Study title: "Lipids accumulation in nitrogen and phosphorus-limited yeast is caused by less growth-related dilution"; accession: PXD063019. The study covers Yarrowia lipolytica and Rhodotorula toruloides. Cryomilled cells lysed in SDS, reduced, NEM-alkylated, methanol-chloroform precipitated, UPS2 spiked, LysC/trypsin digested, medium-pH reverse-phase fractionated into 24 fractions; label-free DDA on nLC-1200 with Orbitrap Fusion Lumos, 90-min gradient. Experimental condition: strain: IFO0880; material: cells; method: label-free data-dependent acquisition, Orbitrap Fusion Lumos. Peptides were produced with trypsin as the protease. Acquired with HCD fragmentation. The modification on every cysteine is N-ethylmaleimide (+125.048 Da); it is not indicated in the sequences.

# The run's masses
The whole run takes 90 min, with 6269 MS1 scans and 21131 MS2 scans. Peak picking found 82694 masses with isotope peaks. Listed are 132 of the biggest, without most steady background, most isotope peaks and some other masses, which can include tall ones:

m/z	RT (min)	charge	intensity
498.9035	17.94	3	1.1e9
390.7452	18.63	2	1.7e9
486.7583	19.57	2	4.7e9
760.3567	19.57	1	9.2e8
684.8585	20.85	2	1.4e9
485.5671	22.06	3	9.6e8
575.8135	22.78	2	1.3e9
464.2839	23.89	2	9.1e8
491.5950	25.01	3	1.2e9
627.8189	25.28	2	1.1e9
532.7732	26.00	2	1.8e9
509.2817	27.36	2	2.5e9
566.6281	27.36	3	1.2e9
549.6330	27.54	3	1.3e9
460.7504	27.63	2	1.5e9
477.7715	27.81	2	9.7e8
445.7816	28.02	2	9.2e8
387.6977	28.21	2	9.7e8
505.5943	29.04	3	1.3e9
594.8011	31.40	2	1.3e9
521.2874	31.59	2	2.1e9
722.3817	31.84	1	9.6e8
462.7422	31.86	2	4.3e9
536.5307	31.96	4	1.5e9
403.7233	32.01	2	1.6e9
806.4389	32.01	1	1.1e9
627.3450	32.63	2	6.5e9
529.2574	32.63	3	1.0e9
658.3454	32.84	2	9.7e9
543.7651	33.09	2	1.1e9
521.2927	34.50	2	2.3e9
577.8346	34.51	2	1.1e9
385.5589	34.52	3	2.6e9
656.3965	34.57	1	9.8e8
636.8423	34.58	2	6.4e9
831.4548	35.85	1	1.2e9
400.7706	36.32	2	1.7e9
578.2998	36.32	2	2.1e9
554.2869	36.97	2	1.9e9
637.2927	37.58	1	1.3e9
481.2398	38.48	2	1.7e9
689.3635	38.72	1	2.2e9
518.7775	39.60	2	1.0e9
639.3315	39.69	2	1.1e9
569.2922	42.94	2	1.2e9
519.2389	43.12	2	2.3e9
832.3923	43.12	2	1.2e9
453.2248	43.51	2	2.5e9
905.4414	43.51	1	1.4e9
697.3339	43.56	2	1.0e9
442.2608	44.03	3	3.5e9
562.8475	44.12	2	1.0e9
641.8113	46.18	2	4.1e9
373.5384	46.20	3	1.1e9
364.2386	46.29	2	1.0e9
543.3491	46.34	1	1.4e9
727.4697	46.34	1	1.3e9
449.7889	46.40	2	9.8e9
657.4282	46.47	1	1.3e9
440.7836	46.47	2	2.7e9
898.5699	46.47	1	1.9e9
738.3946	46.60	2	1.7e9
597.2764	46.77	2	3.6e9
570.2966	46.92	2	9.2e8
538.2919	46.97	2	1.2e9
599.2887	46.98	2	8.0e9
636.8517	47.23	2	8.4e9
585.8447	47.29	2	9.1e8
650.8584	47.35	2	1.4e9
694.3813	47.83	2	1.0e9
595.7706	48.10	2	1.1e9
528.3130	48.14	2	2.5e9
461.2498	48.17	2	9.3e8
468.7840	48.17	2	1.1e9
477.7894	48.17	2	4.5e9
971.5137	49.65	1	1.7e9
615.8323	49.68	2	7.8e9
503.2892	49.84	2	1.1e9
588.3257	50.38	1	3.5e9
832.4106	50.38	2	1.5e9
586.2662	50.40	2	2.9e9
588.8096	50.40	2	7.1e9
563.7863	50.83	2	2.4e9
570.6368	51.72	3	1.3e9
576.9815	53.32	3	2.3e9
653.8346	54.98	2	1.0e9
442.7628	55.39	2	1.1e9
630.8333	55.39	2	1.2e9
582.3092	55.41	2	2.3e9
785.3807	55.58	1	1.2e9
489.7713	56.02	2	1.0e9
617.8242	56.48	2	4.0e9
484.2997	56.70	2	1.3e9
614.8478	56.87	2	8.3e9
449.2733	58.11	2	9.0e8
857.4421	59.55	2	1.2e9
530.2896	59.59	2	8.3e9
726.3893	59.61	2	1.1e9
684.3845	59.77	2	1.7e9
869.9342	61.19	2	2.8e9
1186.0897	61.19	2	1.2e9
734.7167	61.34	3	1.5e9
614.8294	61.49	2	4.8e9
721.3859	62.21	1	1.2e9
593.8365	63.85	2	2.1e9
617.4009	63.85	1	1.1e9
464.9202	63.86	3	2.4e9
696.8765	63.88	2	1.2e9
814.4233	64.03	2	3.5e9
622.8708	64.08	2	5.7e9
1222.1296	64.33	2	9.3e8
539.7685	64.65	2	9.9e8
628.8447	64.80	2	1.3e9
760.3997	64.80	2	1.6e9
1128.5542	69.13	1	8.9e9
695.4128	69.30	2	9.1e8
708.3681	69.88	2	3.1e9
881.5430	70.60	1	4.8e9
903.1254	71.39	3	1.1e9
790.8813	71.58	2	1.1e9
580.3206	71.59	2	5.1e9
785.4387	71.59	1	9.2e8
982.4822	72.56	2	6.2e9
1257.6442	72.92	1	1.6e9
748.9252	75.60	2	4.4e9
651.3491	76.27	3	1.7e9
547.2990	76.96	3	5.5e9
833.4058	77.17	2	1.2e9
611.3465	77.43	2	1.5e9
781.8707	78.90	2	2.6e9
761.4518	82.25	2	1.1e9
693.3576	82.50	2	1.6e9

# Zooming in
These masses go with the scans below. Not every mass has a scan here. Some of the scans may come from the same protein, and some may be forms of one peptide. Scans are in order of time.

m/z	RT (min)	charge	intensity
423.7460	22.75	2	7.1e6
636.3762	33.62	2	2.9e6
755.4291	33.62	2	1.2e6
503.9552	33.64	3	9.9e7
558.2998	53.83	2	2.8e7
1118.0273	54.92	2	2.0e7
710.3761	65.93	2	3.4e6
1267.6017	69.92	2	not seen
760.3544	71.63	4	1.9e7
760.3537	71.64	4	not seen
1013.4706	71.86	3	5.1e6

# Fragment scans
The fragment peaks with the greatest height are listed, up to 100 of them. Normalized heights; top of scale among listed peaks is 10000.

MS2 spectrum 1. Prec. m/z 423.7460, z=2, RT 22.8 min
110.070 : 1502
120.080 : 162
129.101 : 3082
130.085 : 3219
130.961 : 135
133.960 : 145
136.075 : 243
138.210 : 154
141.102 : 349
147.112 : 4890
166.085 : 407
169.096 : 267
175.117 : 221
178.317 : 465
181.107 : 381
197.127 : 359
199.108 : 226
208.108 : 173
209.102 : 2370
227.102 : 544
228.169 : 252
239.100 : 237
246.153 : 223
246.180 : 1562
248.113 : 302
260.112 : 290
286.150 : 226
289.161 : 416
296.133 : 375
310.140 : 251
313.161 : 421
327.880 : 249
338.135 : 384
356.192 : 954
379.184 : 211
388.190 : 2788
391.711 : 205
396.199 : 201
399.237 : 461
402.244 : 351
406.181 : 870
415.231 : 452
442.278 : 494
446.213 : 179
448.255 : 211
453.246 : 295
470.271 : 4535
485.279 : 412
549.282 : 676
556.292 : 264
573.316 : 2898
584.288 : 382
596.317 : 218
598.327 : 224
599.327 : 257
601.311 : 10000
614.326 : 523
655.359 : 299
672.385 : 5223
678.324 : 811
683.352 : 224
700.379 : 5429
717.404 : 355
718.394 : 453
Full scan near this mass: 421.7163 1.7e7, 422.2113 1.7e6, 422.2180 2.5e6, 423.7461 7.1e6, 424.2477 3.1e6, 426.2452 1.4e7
Possible identities:
1. RELAMVK, 55%
2. other, 45%
Source protein: Cell polarity protein, Tea1 (FGENESH: predicted gene_5.529, A0A0K3CDX1), if the peptide is right
Interpreted peaks: 147.11 -> y1; 246.18 -> y2; 448.26 -> y4; 286.15 -> b2; 399.24 -> b3; 470.27 -> b4; 601.31 -> b5; 700.38 -> b6; 129.10 -> y1-H2O; 130.09 -> y1-NH3; 228.17 -> y2-H2O; 453.25 -> b4-NH3; 584.29 -> b5-NH3; 683.35 -> b6-NH3; 442.28 -> a4; 573.32 -> a5; 672.39 -> a6; 415.23 -> parent-NH3^2

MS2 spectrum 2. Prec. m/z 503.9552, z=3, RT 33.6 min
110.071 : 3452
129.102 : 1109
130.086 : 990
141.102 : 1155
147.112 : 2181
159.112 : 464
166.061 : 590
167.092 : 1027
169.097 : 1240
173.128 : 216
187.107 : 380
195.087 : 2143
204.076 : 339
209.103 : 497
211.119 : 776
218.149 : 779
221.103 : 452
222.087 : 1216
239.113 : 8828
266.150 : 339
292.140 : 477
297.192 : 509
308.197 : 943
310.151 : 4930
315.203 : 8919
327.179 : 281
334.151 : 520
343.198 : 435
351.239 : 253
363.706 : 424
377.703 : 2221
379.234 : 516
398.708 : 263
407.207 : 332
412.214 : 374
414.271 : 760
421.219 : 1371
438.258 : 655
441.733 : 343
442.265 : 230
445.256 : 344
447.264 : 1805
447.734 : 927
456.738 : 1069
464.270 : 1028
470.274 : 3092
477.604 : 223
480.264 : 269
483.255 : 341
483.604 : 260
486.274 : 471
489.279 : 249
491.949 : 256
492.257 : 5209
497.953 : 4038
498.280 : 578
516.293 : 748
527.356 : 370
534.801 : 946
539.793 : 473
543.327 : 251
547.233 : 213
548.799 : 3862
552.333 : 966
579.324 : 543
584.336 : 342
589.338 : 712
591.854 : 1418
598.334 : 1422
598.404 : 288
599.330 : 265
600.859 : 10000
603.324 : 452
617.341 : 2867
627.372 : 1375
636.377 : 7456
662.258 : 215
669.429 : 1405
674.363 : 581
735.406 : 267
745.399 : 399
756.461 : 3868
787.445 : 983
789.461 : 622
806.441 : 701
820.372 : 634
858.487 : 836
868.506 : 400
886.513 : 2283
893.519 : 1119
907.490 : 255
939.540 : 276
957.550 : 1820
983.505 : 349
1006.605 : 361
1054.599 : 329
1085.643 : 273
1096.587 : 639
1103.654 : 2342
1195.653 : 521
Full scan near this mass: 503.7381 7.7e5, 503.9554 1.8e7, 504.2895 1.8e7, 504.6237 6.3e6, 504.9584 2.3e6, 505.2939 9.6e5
Possible identities:
1. THAPPLHSAALVPAK, 99%
Source protein: RHTO0S15e02696g1_1 (RHTO0S_15e02696g, A0A061BD09)
Interpreted peaks: 147.11 -> y1; 218.15 -> y2; 315.20 -> y3; 414.27 -> y4; 527.36 -> y5; 669.43 -> y7; 756.46 -> y8; 893.52 -> y9; 447.26 -> y9^2; 1006.61 -> y10; 1103.65 -> y11; 552.33 -> y11^2; 600.86 -> y12^2; 636.38 -> y13^2; 470.27 -> y14^3; 239.11 -> b2; 310.15 -> b3; 407.21 -> b4; 617.34 -> b6; 377.70 -> b7^2; 421.22 -> b8^2; 456.74 -> b9^2; 983.51 -> b10; 492.26 -> b10^2; 1096.59 -> b11; 548.80 -> b11^2; 1195.65 -> b12; 598.33 -> b12^2; 129.10 -> y1-H2O; 130.09 -> y1-NH3; 297.19 -> y3-H2O; 438.26 -> y9-H2O^2; 1085.64 -> y11-H2O; 543.33 -> y11-H2O^2; 591.85 -> y12-H2O^2; 627.37 -> y13-H2O^2; 221.10 -> b2-H2O; 292.14 -> b3-H2O; 599.33 -> b6-H2O; 412.21 -> b8-H2O^2; 447.73 -> b9-H2O^2; 483.26 -> b10-H2O^2; 539.79 -> b11-H2O^2; 211.12 -> a2; 497.95 -> parent-H2O^3; 498.28 -> parent-NH3^3; 141.10 -> int AP-CO; 169.10 -> int AP; 209.10 -> int HA; 266.15 -> int APP; 308.20 -> int PPL; 343.20 -> int SAAL; 379.23 -> int APPL; 445.26 -> int PPLH; 603.32 -> int PPLHSA; 110.07 -> immonium H

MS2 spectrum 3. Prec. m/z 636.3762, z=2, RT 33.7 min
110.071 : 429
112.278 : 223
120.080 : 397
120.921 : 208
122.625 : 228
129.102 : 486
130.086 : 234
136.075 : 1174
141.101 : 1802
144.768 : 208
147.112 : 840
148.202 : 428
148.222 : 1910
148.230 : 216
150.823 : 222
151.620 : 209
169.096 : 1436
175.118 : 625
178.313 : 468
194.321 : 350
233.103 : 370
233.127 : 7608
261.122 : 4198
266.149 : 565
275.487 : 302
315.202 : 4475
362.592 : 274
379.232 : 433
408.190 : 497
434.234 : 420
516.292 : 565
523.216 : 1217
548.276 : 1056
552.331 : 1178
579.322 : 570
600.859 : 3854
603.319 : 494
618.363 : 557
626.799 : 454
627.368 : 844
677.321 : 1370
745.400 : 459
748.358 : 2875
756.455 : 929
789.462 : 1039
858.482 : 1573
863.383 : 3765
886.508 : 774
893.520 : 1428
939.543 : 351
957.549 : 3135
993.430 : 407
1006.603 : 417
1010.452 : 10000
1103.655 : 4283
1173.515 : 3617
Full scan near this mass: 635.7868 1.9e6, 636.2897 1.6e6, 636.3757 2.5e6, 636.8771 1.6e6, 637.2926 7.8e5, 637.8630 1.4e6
Against scan 2, the neutral mass is about 238.11 Da lighter. The two peak together, so the shorter may have broken off the longer in the ion source. Recurring here: scan 2's y1, y3, y8, y9, y10, y11, y11^2 and y12^2. Moved by the same mass: that scan's b4 to 169.10 (b2 here), b6 to 379.23 (b4 here), b10 to 745.40 (b8 here), b11 to 858.48 (b9 here), b12 to 957.55 (b10 here).
Possible identities:
1. APPLHSAALVPAK, 99%
Source protein: RHTO0S15e02696g1_1 (RHTO0S_15e02696g, A0A061BD09)
Interpreted peaks: 147.11 -> y1; 315.20 -> y3; 756.46 -> y8; 893.52 -> y9; 1006.60 -> y10; 1103.66 -> y11; 552.33 -> y11^2; 600.86 -> y12^2; 169.10 -> b2; 266.15 -> b3; 379.23 -> b4; 516.29 -> b5; 603.32 -> b6; 745.40 -> b8; 858.48 -> b9; 957.55 -> b10; 129.10 -> y1-H2O; 130.09 -> y1-NH3; 939.54 -> b10-H2O; 141.10 -> a2; 627.37 -> parent-H2O^2; 110.07 -> immonium H

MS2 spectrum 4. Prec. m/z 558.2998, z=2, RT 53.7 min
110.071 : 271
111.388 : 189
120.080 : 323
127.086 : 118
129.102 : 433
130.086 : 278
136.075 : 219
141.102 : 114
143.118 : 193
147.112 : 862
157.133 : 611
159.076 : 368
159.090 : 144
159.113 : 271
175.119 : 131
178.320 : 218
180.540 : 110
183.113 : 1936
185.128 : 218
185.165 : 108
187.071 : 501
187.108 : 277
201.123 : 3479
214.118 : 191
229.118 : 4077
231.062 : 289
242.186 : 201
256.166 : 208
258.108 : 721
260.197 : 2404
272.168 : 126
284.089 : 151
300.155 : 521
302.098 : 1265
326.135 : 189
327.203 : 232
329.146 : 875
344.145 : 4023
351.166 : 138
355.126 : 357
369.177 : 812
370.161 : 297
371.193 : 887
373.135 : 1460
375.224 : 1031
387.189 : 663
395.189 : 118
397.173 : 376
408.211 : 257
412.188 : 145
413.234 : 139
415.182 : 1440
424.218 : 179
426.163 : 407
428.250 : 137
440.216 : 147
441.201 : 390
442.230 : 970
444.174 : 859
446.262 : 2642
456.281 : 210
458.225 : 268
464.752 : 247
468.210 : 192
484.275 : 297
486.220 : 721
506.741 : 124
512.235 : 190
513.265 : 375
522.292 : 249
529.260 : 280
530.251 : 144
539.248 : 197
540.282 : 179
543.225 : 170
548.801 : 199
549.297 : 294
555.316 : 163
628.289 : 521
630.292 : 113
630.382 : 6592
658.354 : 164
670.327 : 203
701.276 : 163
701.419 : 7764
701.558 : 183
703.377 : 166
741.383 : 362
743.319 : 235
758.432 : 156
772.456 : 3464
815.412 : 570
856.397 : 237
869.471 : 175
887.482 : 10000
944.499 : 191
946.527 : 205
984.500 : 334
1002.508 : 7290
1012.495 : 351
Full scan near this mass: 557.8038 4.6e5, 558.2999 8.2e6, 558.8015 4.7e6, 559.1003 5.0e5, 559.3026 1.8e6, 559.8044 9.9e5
Possible identities:
1. LDDAAAIADLK, 99%
Source protein: Proteophosphoglycan (AAT19DRAFT_9020, A0A2T0AIY4)
Interpreted peaks: 147.11 -> y1; 260.20 -> y2; 375.22 -> y3; 446.26 -> y4; 630.38 -> y6; 701.42 -> y7; 772.46 -> y8; 887.48 -> y9; 1002.51 -> y10; 229.12 -> b2; 344.15 -> b3; 415.18 -> b4; 486.22 -> b5; 741.38 -> b8; 856.40 -> b9; 129.10 -> y1-H2O; 130.09 -> y1-NH3; 242.19 -> y2-H2O; 428.25 -> y4-H2O; 869.47 -> y9-H2O; 984.50 -> y10-H2O; 326.14 -> b3-H2O; 397.17 -> b4-H2O; 468.21 -> b5-H2O; 539.25 -> b6-H2O; 201.12 -> a2; 387.19 -> a4; 458.23 -> a5; 549.30 -> parent-H2O^2; 157.13 -> int AI-CO; 159.08 -> int DA-CO; 185.13 -> int AI; 187.07 -> int DA; 214.12 -> int AAA; 231.06 -> int DD; 256.17 -> int AAI; 258.11 -> int DAA; 300.16 -> int IAD; 302.10 -> int DDA; 327.20 -> int AAAI; 329.15 -> int DAAA; 371.19 -> int AIAD; 373.14 -> int DDAA

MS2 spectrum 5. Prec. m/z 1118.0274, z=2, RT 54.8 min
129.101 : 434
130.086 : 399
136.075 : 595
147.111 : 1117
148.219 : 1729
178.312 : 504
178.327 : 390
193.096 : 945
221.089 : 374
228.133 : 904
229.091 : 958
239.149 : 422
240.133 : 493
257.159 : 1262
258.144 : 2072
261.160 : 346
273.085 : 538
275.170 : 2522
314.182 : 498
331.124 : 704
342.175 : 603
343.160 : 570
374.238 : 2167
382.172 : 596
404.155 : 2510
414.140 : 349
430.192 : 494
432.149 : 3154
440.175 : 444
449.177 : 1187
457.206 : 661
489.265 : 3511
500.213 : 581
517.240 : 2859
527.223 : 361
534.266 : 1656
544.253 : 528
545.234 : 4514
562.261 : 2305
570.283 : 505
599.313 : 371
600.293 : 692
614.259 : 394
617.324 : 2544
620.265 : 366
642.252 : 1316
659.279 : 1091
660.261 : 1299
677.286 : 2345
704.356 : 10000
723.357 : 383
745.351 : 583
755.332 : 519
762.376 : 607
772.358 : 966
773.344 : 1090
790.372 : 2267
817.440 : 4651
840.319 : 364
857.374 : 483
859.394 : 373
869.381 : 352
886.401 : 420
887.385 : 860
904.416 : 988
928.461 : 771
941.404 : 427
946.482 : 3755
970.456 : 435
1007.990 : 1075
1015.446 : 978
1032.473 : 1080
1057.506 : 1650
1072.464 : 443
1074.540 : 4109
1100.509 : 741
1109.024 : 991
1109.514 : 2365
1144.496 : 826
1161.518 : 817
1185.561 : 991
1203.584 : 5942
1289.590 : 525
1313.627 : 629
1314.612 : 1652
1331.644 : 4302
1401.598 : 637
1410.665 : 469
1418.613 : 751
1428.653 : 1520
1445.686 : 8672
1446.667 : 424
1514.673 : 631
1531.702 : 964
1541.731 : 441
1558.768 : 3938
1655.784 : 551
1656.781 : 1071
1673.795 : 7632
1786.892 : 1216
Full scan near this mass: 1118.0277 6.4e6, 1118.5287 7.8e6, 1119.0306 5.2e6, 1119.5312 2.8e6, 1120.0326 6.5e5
Possible identities:
1. GYGGNIDLNQEQELSQDVQK, 99%
Source protein: RHTO0S15e02696g1_1 (RHTO0S_15e02696g, A0A061BD09)
Interpreted peaks: 147.11 -> y1; 275.17 -> y2; 374.24 -> y3; 489.27 -> y4; 617.32 -> y5; 704.36 -> y6; 817.44 -> y7; 946.48 -> y8; 1074.54 -> y9; 1203.58 -> y10; 1331.64 -> y11; 1445.69 -> y12; 1558.77 -> y13; 1673.80 -> y14; 1786.89 -> y15; 1007.99 -> y18^2; 221.09 -> b2; 449.18 -> b5; 562.26 -> b6; 677.29 -> b7; 790.37 -> b8; 904.42 -> b9; 1032.47 -> b10; 1161.52 -> b11; 1418.61 -> b13; 1531.70 -> b14; 129.10 -> y1-H2O; 130.09 -> y1-NH3; 257.16 -> y2-H2O; 258.14 -> y2-NH3; 599.31 -> y5-H2O; 600.29 -> y5-NH3; 1057.51 -> y9-NH3; 1185.56 -> y10-H2O; 1313.63 -> y11-H2O; 1314.61 -> y11-NH3; 1428.65 -> y12-NH3; 1541.73 -> y13-NH3; 1655.78 -> y14-H2O; 1656.78 -> y14-NH3; 432.15 -> b5-NH3; 544.25 -> b6-H2O; 545.23 -> b6-NH3; 659.28 -> b7-H2O; 660.26 -> b7-NH3; 772.36 -> b8-H2O; 773.34 -> b8-NH3; 886.40 -> b9-H2O; 887.39 -> b9-NH3; 1015.45 -> b10-NH3; 1144.50 -> b11-NH3; 1401.60 -> b13-NH3; 1514.67 -> b14-NH3; 193.10 -> a2; 534.27 -> a6; 762.38 -> a8; 1109.02 -> parent-H2O^2; 1109.51 -> parent-NH3^2; 228.13 -> int NI; 229.09 -> int GGN; 331.12 -> int SQD; 342.18 -> int GGNI; 343.16 -> int NID; 430.19 -> int SQDV; 500.21 -> int NQEQ; 136.08 -> immonium Y

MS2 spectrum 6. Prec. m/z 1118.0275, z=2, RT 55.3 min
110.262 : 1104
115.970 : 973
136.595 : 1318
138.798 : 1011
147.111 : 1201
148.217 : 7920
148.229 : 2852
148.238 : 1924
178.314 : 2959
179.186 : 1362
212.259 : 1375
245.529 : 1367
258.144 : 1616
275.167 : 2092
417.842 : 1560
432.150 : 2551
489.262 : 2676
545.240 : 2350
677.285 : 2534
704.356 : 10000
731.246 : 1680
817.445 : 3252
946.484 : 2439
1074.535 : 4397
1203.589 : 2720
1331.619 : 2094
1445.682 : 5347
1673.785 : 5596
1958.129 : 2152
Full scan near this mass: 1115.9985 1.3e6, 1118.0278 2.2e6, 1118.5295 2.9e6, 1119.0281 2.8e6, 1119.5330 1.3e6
Same precursor as scan 5. The peaks in common include scan 5's y6, y7, y8, y9, y10, y11, y12 and y14.
Possible identities:
1. GYGGNIDLNQEQELSQDVQK, 99%
Source protein: RHTO0S15e02696g1_1 (RHTO0S_15e02696g, A0A061BD09)
Interpreted peaks: 147.11 -> y1; 275.17 -> y2; 489.26 -> y4; 704.36 -> y6; 817.45 -> y7; 946.48 -> y8; 1074.54 -> y9; 1203.59 -> y10; 1331.62 -> y11; 1445.68 -> y12; 1673.79 -> y14; 677.29 -> b7; 258.14 -> y2-NH3; 432.15 -> b5-NH3; 545.24 -> b6-NH3

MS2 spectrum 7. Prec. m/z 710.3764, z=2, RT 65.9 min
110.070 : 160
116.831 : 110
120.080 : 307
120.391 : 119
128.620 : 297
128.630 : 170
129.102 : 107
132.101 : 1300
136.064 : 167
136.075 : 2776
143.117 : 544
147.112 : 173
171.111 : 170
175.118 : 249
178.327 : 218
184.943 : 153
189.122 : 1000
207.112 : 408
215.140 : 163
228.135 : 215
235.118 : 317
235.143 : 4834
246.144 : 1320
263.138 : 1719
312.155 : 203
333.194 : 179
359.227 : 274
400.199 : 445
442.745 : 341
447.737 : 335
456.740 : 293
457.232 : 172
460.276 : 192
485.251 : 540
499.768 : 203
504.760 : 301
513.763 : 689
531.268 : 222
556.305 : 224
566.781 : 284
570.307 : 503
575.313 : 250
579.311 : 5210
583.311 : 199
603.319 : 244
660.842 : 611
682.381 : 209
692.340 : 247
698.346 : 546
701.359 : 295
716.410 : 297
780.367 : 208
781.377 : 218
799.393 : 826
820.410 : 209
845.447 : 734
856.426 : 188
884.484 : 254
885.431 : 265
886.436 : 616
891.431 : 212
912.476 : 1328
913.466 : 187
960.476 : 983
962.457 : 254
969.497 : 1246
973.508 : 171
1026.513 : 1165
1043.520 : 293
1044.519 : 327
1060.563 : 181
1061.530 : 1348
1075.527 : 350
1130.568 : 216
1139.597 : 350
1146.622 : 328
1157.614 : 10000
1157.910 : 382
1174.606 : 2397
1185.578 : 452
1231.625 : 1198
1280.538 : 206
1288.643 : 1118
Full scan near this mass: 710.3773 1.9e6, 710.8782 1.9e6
Possible identities:
1. VYPSRLEDTLGGI, 99%
Source protein: BY PROTMAP: gi|472583872|gb|EMS21488.1| MFS phosphate transporter [Rhodosporidium toruloides NP11] gi|647403642|emb|CDR49731.1| RHTO0S31e00342g1_1 [Rhodosporidium toruloides] (FGENESH: predicted gene_16.54, A0A0K3CR36)
Interpreted peaks: 132.10 -> y1; 189.12 -> y2; 246.14 -> y3; 359.23 -> y4; 460.28 -> y5; 1060.56 -> y10; 1157.61 -> y11; 579.31 -> y11^2; 660.84 -> y12^2; 263.14 -> b2; 603.32 -> b5; 716.41 -> b6; 845.45 -> b7; 960.48 -> b8; 1061.53 -> b9; 531.27 -> b9^2; 1174.61 -> b10; 1231.63 -> b11; 1288.64 -> b12; 171.11 -> y2-H2O; 228.14 -> y3-H2O; 1139.60 -> y11-H2O; 570.31 -> y11-H2O^2; 1043.52 -> b9-H2O; 235.14 -> a2; 701.36 -> parent-H2O^2; 215.14 -> int TL; 698.35 -> int PSRLED; 136.08 -> immonium Y; 1044.52 -> b9-H2O iso1

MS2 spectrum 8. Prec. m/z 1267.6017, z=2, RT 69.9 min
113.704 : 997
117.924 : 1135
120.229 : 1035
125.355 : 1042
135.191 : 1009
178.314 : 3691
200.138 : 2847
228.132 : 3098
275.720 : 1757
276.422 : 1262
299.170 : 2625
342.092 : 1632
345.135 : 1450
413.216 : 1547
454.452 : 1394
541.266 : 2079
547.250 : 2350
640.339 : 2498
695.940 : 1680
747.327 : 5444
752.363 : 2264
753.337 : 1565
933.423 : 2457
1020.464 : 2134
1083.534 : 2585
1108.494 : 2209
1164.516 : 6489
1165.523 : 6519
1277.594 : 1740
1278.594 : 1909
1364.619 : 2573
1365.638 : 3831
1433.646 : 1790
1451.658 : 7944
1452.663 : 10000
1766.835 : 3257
Possible identities:
1. NIAQNVETNVSSLGSSSVAETCAK, 99%
Source protein: Putative methyltransferase-domain containing protein (FGENESH: predicted gene_9.275, A0A0K3CJD4)
Interpreted peaks: 547.25 -> y4; 747.33 -> y6; 933.42 -> y8; 1020.46 -> y9; 1164.52 -> y11; 1277.59 -> y12; 1364.62 -> y13; 1451.66 -> y14; 228.13 -> b2; 299.17 -> b3; 541.27 -> b5; 640.34 -> b6; 1083.53 -> b10; 1433.65 -> y14-H2O; 200.14 -> a2; 345.14 -> int ETN; 1165.52 -> y11 iso1; 1278.59 -> y12 iso1; 1452.66 -> y14 iso1

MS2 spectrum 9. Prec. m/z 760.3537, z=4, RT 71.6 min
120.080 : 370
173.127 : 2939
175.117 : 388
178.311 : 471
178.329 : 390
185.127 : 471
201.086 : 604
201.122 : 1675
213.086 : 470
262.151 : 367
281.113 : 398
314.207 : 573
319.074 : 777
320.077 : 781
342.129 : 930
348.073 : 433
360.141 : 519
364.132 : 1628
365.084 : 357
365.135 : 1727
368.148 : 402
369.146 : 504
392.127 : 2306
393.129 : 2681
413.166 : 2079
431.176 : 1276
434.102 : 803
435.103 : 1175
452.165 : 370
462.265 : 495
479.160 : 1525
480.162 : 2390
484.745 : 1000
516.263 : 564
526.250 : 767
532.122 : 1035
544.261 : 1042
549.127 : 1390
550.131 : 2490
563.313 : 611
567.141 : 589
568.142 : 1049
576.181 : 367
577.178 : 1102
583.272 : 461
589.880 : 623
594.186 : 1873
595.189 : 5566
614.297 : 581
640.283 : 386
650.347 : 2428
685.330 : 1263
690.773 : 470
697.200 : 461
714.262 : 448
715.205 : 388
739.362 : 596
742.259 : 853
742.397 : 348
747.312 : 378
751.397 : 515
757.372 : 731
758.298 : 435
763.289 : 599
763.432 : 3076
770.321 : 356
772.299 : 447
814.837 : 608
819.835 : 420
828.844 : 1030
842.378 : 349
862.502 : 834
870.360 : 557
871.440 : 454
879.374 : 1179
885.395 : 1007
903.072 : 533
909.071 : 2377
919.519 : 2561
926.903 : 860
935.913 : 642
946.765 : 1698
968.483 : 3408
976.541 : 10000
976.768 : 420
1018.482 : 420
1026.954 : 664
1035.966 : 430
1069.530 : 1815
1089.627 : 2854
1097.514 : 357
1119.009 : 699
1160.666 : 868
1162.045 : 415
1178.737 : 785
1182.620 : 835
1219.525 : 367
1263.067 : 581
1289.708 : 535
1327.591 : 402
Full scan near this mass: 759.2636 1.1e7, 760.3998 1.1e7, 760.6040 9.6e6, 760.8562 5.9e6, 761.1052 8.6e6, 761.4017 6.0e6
Possible identities:
1. SLIAESDESAHDVDHSYITPSVAEYFR, 99%
Source protein: BY PROTMAP: gi|472583872|gb|EMS21488.1| MFS phosphate transporter [Rhodosporidium toruloides NP11] gi|647403642|emb|CDR49731.1| RHTO0S31e00342g1_1 [Rhodosporidium toruloides] (FGENESH: predicted gene_16.54, A0A0K3CR36)
Interpreted peaks: 175.12 -> y1; 614.30 -> y4; 685.33 -> y5; 871.44 -> y7; 968.48 -> y8; 484.75 -> y8^2; 1069.53 -> y9; 1182.62 -> y10; 1018.48 -> y17^2; 1097.51 -> y19^2; 1162.05 -> y20^2; 1263.07 -> y22^2; 842.38 -> y22^3; 1327.59 -> y23^2; 885.40 -> y23^3; 909.07 -> y24^3; 946.77 -> y25^3; 201.12 -> b2; 314.21 -> b3; 1035.97 -> b19^2; 1026.95 -> b19-H2O^2; 1119.01 -> b21-H2O^2; 173.13 -> a2; 120.08 -> immonium F

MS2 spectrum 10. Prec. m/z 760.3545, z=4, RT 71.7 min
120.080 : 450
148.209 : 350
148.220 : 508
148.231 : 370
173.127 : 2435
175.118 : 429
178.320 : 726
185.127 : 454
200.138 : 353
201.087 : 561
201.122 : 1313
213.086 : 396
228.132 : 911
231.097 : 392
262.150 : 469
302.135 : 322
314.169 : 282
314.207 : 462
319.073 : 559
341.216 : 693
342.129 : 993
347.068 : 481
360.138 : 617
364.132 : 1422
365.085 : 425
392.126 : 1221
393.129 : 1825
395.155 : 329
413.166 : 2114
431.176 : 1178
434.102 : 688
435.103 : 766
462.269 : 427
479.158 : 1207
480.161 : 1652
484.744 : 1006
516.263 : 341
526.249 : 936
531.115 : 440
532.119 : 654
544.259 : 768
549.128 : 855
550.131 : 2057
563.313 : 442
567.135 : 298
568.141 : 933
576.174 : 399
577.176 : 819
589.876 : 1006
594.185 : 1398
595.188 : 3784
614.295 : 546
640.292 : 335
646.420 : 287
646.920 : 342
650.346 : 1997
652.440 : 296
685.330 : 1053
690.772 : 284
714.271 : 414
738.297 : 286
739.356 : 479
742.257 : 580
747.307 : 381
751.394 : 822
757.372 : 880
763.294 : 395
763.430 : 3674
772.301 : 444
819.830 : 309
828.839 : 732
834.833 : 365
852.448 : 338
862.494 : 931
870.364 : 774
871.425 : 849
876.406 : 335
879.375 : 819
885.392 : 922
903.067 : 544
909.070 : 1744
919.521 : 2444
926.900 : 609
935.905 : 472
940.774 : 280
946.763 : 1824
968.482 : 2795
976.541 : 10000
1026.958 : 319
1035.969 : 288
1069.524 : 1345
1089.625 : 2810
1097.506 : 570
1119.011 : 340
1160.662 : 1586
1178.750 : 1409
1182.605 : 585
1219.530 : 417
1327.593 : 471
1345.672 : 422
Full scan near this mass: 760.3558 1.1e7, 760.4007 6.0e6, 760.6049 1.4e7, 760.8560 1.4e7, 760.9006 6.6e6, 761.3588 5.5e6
Same precursor as scan 9 and at about the same time. The peaks in common include scan 9's y8^2, y9, y10, y19^2, y23^2, y23^3, y24^3 and y25^3.
Possible identities:
1. SLIAESDESAHDVDHSYITPSVAEYFR, 99%
Source protein: BY PROTMAP: gi|472583872|gb|EMS21488.1| MFS phosphate transporter [Rhodosporidium toruloides NP11] gi|647403642|emb|CDR49731.1| RHTO0S31e00342g1_1 [Rhodosporidium toruloides] (FGENESH: predicted gene_16.54, A0A0K3CR36)
Interpreted peaks: 175.12 -> y1; 614.30 -> y4; 685.33 -> y5; 871.43 -> y7; 968.48 -> y8; 484.74 -> y8^2; 1069.52 -> y9; 1182.61 -> y10; 1345.67 -> y11; 1097.51 -> y19^2; 1219.53 -> y21^2; 1327.59 -> y23^2; 885.39 -> y23^3; 909.07 -> y24^3; 946.76 -> y25^3; 201.12 -> b2; 314.21 -> b3; 1035.97 -> b19^2; 1026.96 -> b19-H2O^2; 1119.01 -> b21-H2O^2; 173.13 -> a2; 314.17 -> int IAE; 120.08 -> immonium F

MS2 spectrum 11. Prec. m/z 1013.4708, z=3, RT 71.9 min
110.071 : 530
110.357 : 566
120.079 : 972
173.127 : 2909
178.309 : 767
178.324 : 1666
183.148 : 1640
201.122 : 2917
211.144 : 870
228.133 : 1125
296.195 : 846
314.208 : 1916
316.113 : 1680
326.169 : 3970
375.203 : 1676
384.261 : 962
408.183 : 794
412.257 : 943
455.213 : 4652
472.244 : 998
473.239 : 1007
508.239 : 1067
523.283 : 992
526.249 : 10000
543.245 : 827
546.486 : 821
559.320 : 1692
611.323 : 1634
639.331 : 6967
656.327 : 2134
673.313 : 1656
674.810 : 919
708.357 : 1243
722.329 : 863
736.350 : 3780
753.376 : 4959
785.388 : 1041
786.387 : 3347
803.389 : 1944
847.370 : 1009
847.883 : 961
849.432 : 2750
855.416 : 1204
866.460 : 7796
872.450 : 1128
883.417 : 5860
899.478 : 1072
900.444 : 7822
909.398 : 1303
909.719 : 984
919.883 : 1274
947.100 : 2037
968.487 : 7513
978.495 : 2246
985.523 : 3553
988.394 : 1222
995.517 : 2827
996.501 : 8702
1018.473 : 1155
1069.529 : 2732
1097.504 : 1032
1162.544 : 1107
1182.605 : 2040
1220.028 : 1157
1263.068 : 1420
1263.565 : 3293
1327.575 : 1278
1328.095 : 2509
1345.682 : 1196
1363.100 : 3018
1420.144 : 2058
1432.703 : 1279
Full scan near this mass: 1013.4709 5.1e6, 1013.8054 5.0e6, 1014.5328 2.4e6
Same neutral mass as scan 10, in a different charge state and at about the same time. The peaks in common include that scan's b2, b3, y8, y9, y10, y11, y19^2 and y23^2.
Possible identities:
1. SLIAESDESAHDVDHSYITPSVAEYFR, 90%
Source protein: BY PROTMAP: gi|472583872|gb|EMS21488.1| MFS phosphate transporter [Rhodosporidium toruloides NP11] gi|647403642|emb|CDR49731.1| RHTO0S31e00342g1_1 [Rhodosporidium toruloides] (FGENESH: predicted gene_16.54, A0A0K3CR36)
Interpreted peaks: 968.49 -> y8; 1069.53 -> y9; 1182.61 -> y10; 1345.68 -> y11; 1432.70 -> y12; 785.39 -> y13^2; 1018.47 -> y17^2; 1097.50 -> y19^2; 1263.07 -> y22^2; 1327.58 -> y23^2; 1363.10 -> y24^2; 201.12 -> b2; 314.21 -> b3; 847.37 -> b16^2; 708.36 -> y12-NH3^2; 883.42 -> y15-H2O^2; 296.20 -> b3-H2O; 919.88 -> b17-H2O^2; 173.13 -> a2; 110.07 -> immonium H; 120.08 -> immonium F; 1263.57 -> y22^2 iso1

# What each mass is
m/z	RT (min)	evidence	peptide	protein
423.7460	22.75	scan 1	RELAMVK (uncertain)	Cell polarity protein, Tea1 (A0A0K3CDX1), if the peptide is right
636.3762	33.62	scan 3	APPLHSAALVPAK	RHTO0S15e02696g1_1 (A0A061BD09)
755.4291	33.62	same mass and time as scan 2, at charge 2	THAPPLHSAALVPAK	RHTO0S15e02696g1_1 (A0A061BD09)
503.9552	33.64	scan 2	THAPPLHSAALVPAK	RHTO0S15e02696g1_1 (A0A061BD09)
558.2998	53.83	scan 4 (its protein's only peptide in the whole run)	LDDAAAIADLK	Proteophosphoglycan (A0A2T0AIY4) (rests on one peptide)
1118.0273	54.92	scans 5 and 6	GYGGNIDLNQEQELSQDVQK	RHTO0S15e02696g1_1 (A0A061BD09)
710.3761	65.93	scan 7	VYPSRLEDTLGGI	BY PROTMAP: gi|472583872|gb|EMS21488.1| MFS phosphate transporter [Rhodosporidium toruloides NP11] gi|647403642|emb|CDR49731.1| RHTO0S31e00342g1_1 [Rhodosporidium toruloides] (A0A0K3CR36)
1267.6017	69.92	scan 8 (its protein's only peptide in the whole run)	NIAQNVETNVSSLGSSSVAETCAK	Putative methyltransferase-domain containing protein (A0A0K3CJD4) (rests on one peptide)
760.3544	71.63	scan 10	SLIAESDESAHDVDHSYITPSVAEYFR	BY PROTMAP: gi|472583872|gb|EMS21488.1| MFS phosphate transporter [Rhodosporidium toruloides NP11] gi|647403642|emb|CDR49731.1| RHTO0S31e00342g1_1 [Rhodosporidium toruloides] (A0A0K3CR36)
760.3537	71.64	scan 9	SLIAESDESAHDVDHSYITPSVAEYFR	BY PROTMAP: gi|472583872|gb|EMS21488.1| MFS phosphate transporter [Rhodosporidium toruloides NP11] gi|647403642|emb|CDR49731.1| RHTO0S31e00342g1_1 [Rhodosporidium toruloides] (A0A0K3CR36)
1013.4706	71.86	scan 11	SLIAESDESAHDVDHSYITPSVAEYFR	BY PROTMAP: gi|472583872|gb|EMS21488.1| MFS phosphate transporter [Rhodosporidium toruloides NP11] gi|647403642|emb|CDR49731.1| RHTO0S31e00342g1_1 [Rhodosporidium toruloides] (A0A0K3CR36)

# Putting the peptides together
- Scans 2, 3, 5 and 6: 3 peptides of RHTO0S15e02696g1_1 (RHTO0S_15e02696g, A0A061BD09). These scans cover residues 243-262 and 454-468 of its 526 residues.
- Scans 7, 9, 10 and 11: 2 peptides of BY PROTMAP: gi|472583872|gb|EMS21488.1| MFS phosphate transporter [Rhodosporidium toruloides NP11] gi|647403642|emb|CDR49731.1| RHTO0S31e00342g1_1 [Rhodosporidium toruloides] (FGENESH: predicted gene_16.54, A0A0K3CR36). These scans cover residues 601-627 and 656-668 of its 668 residues.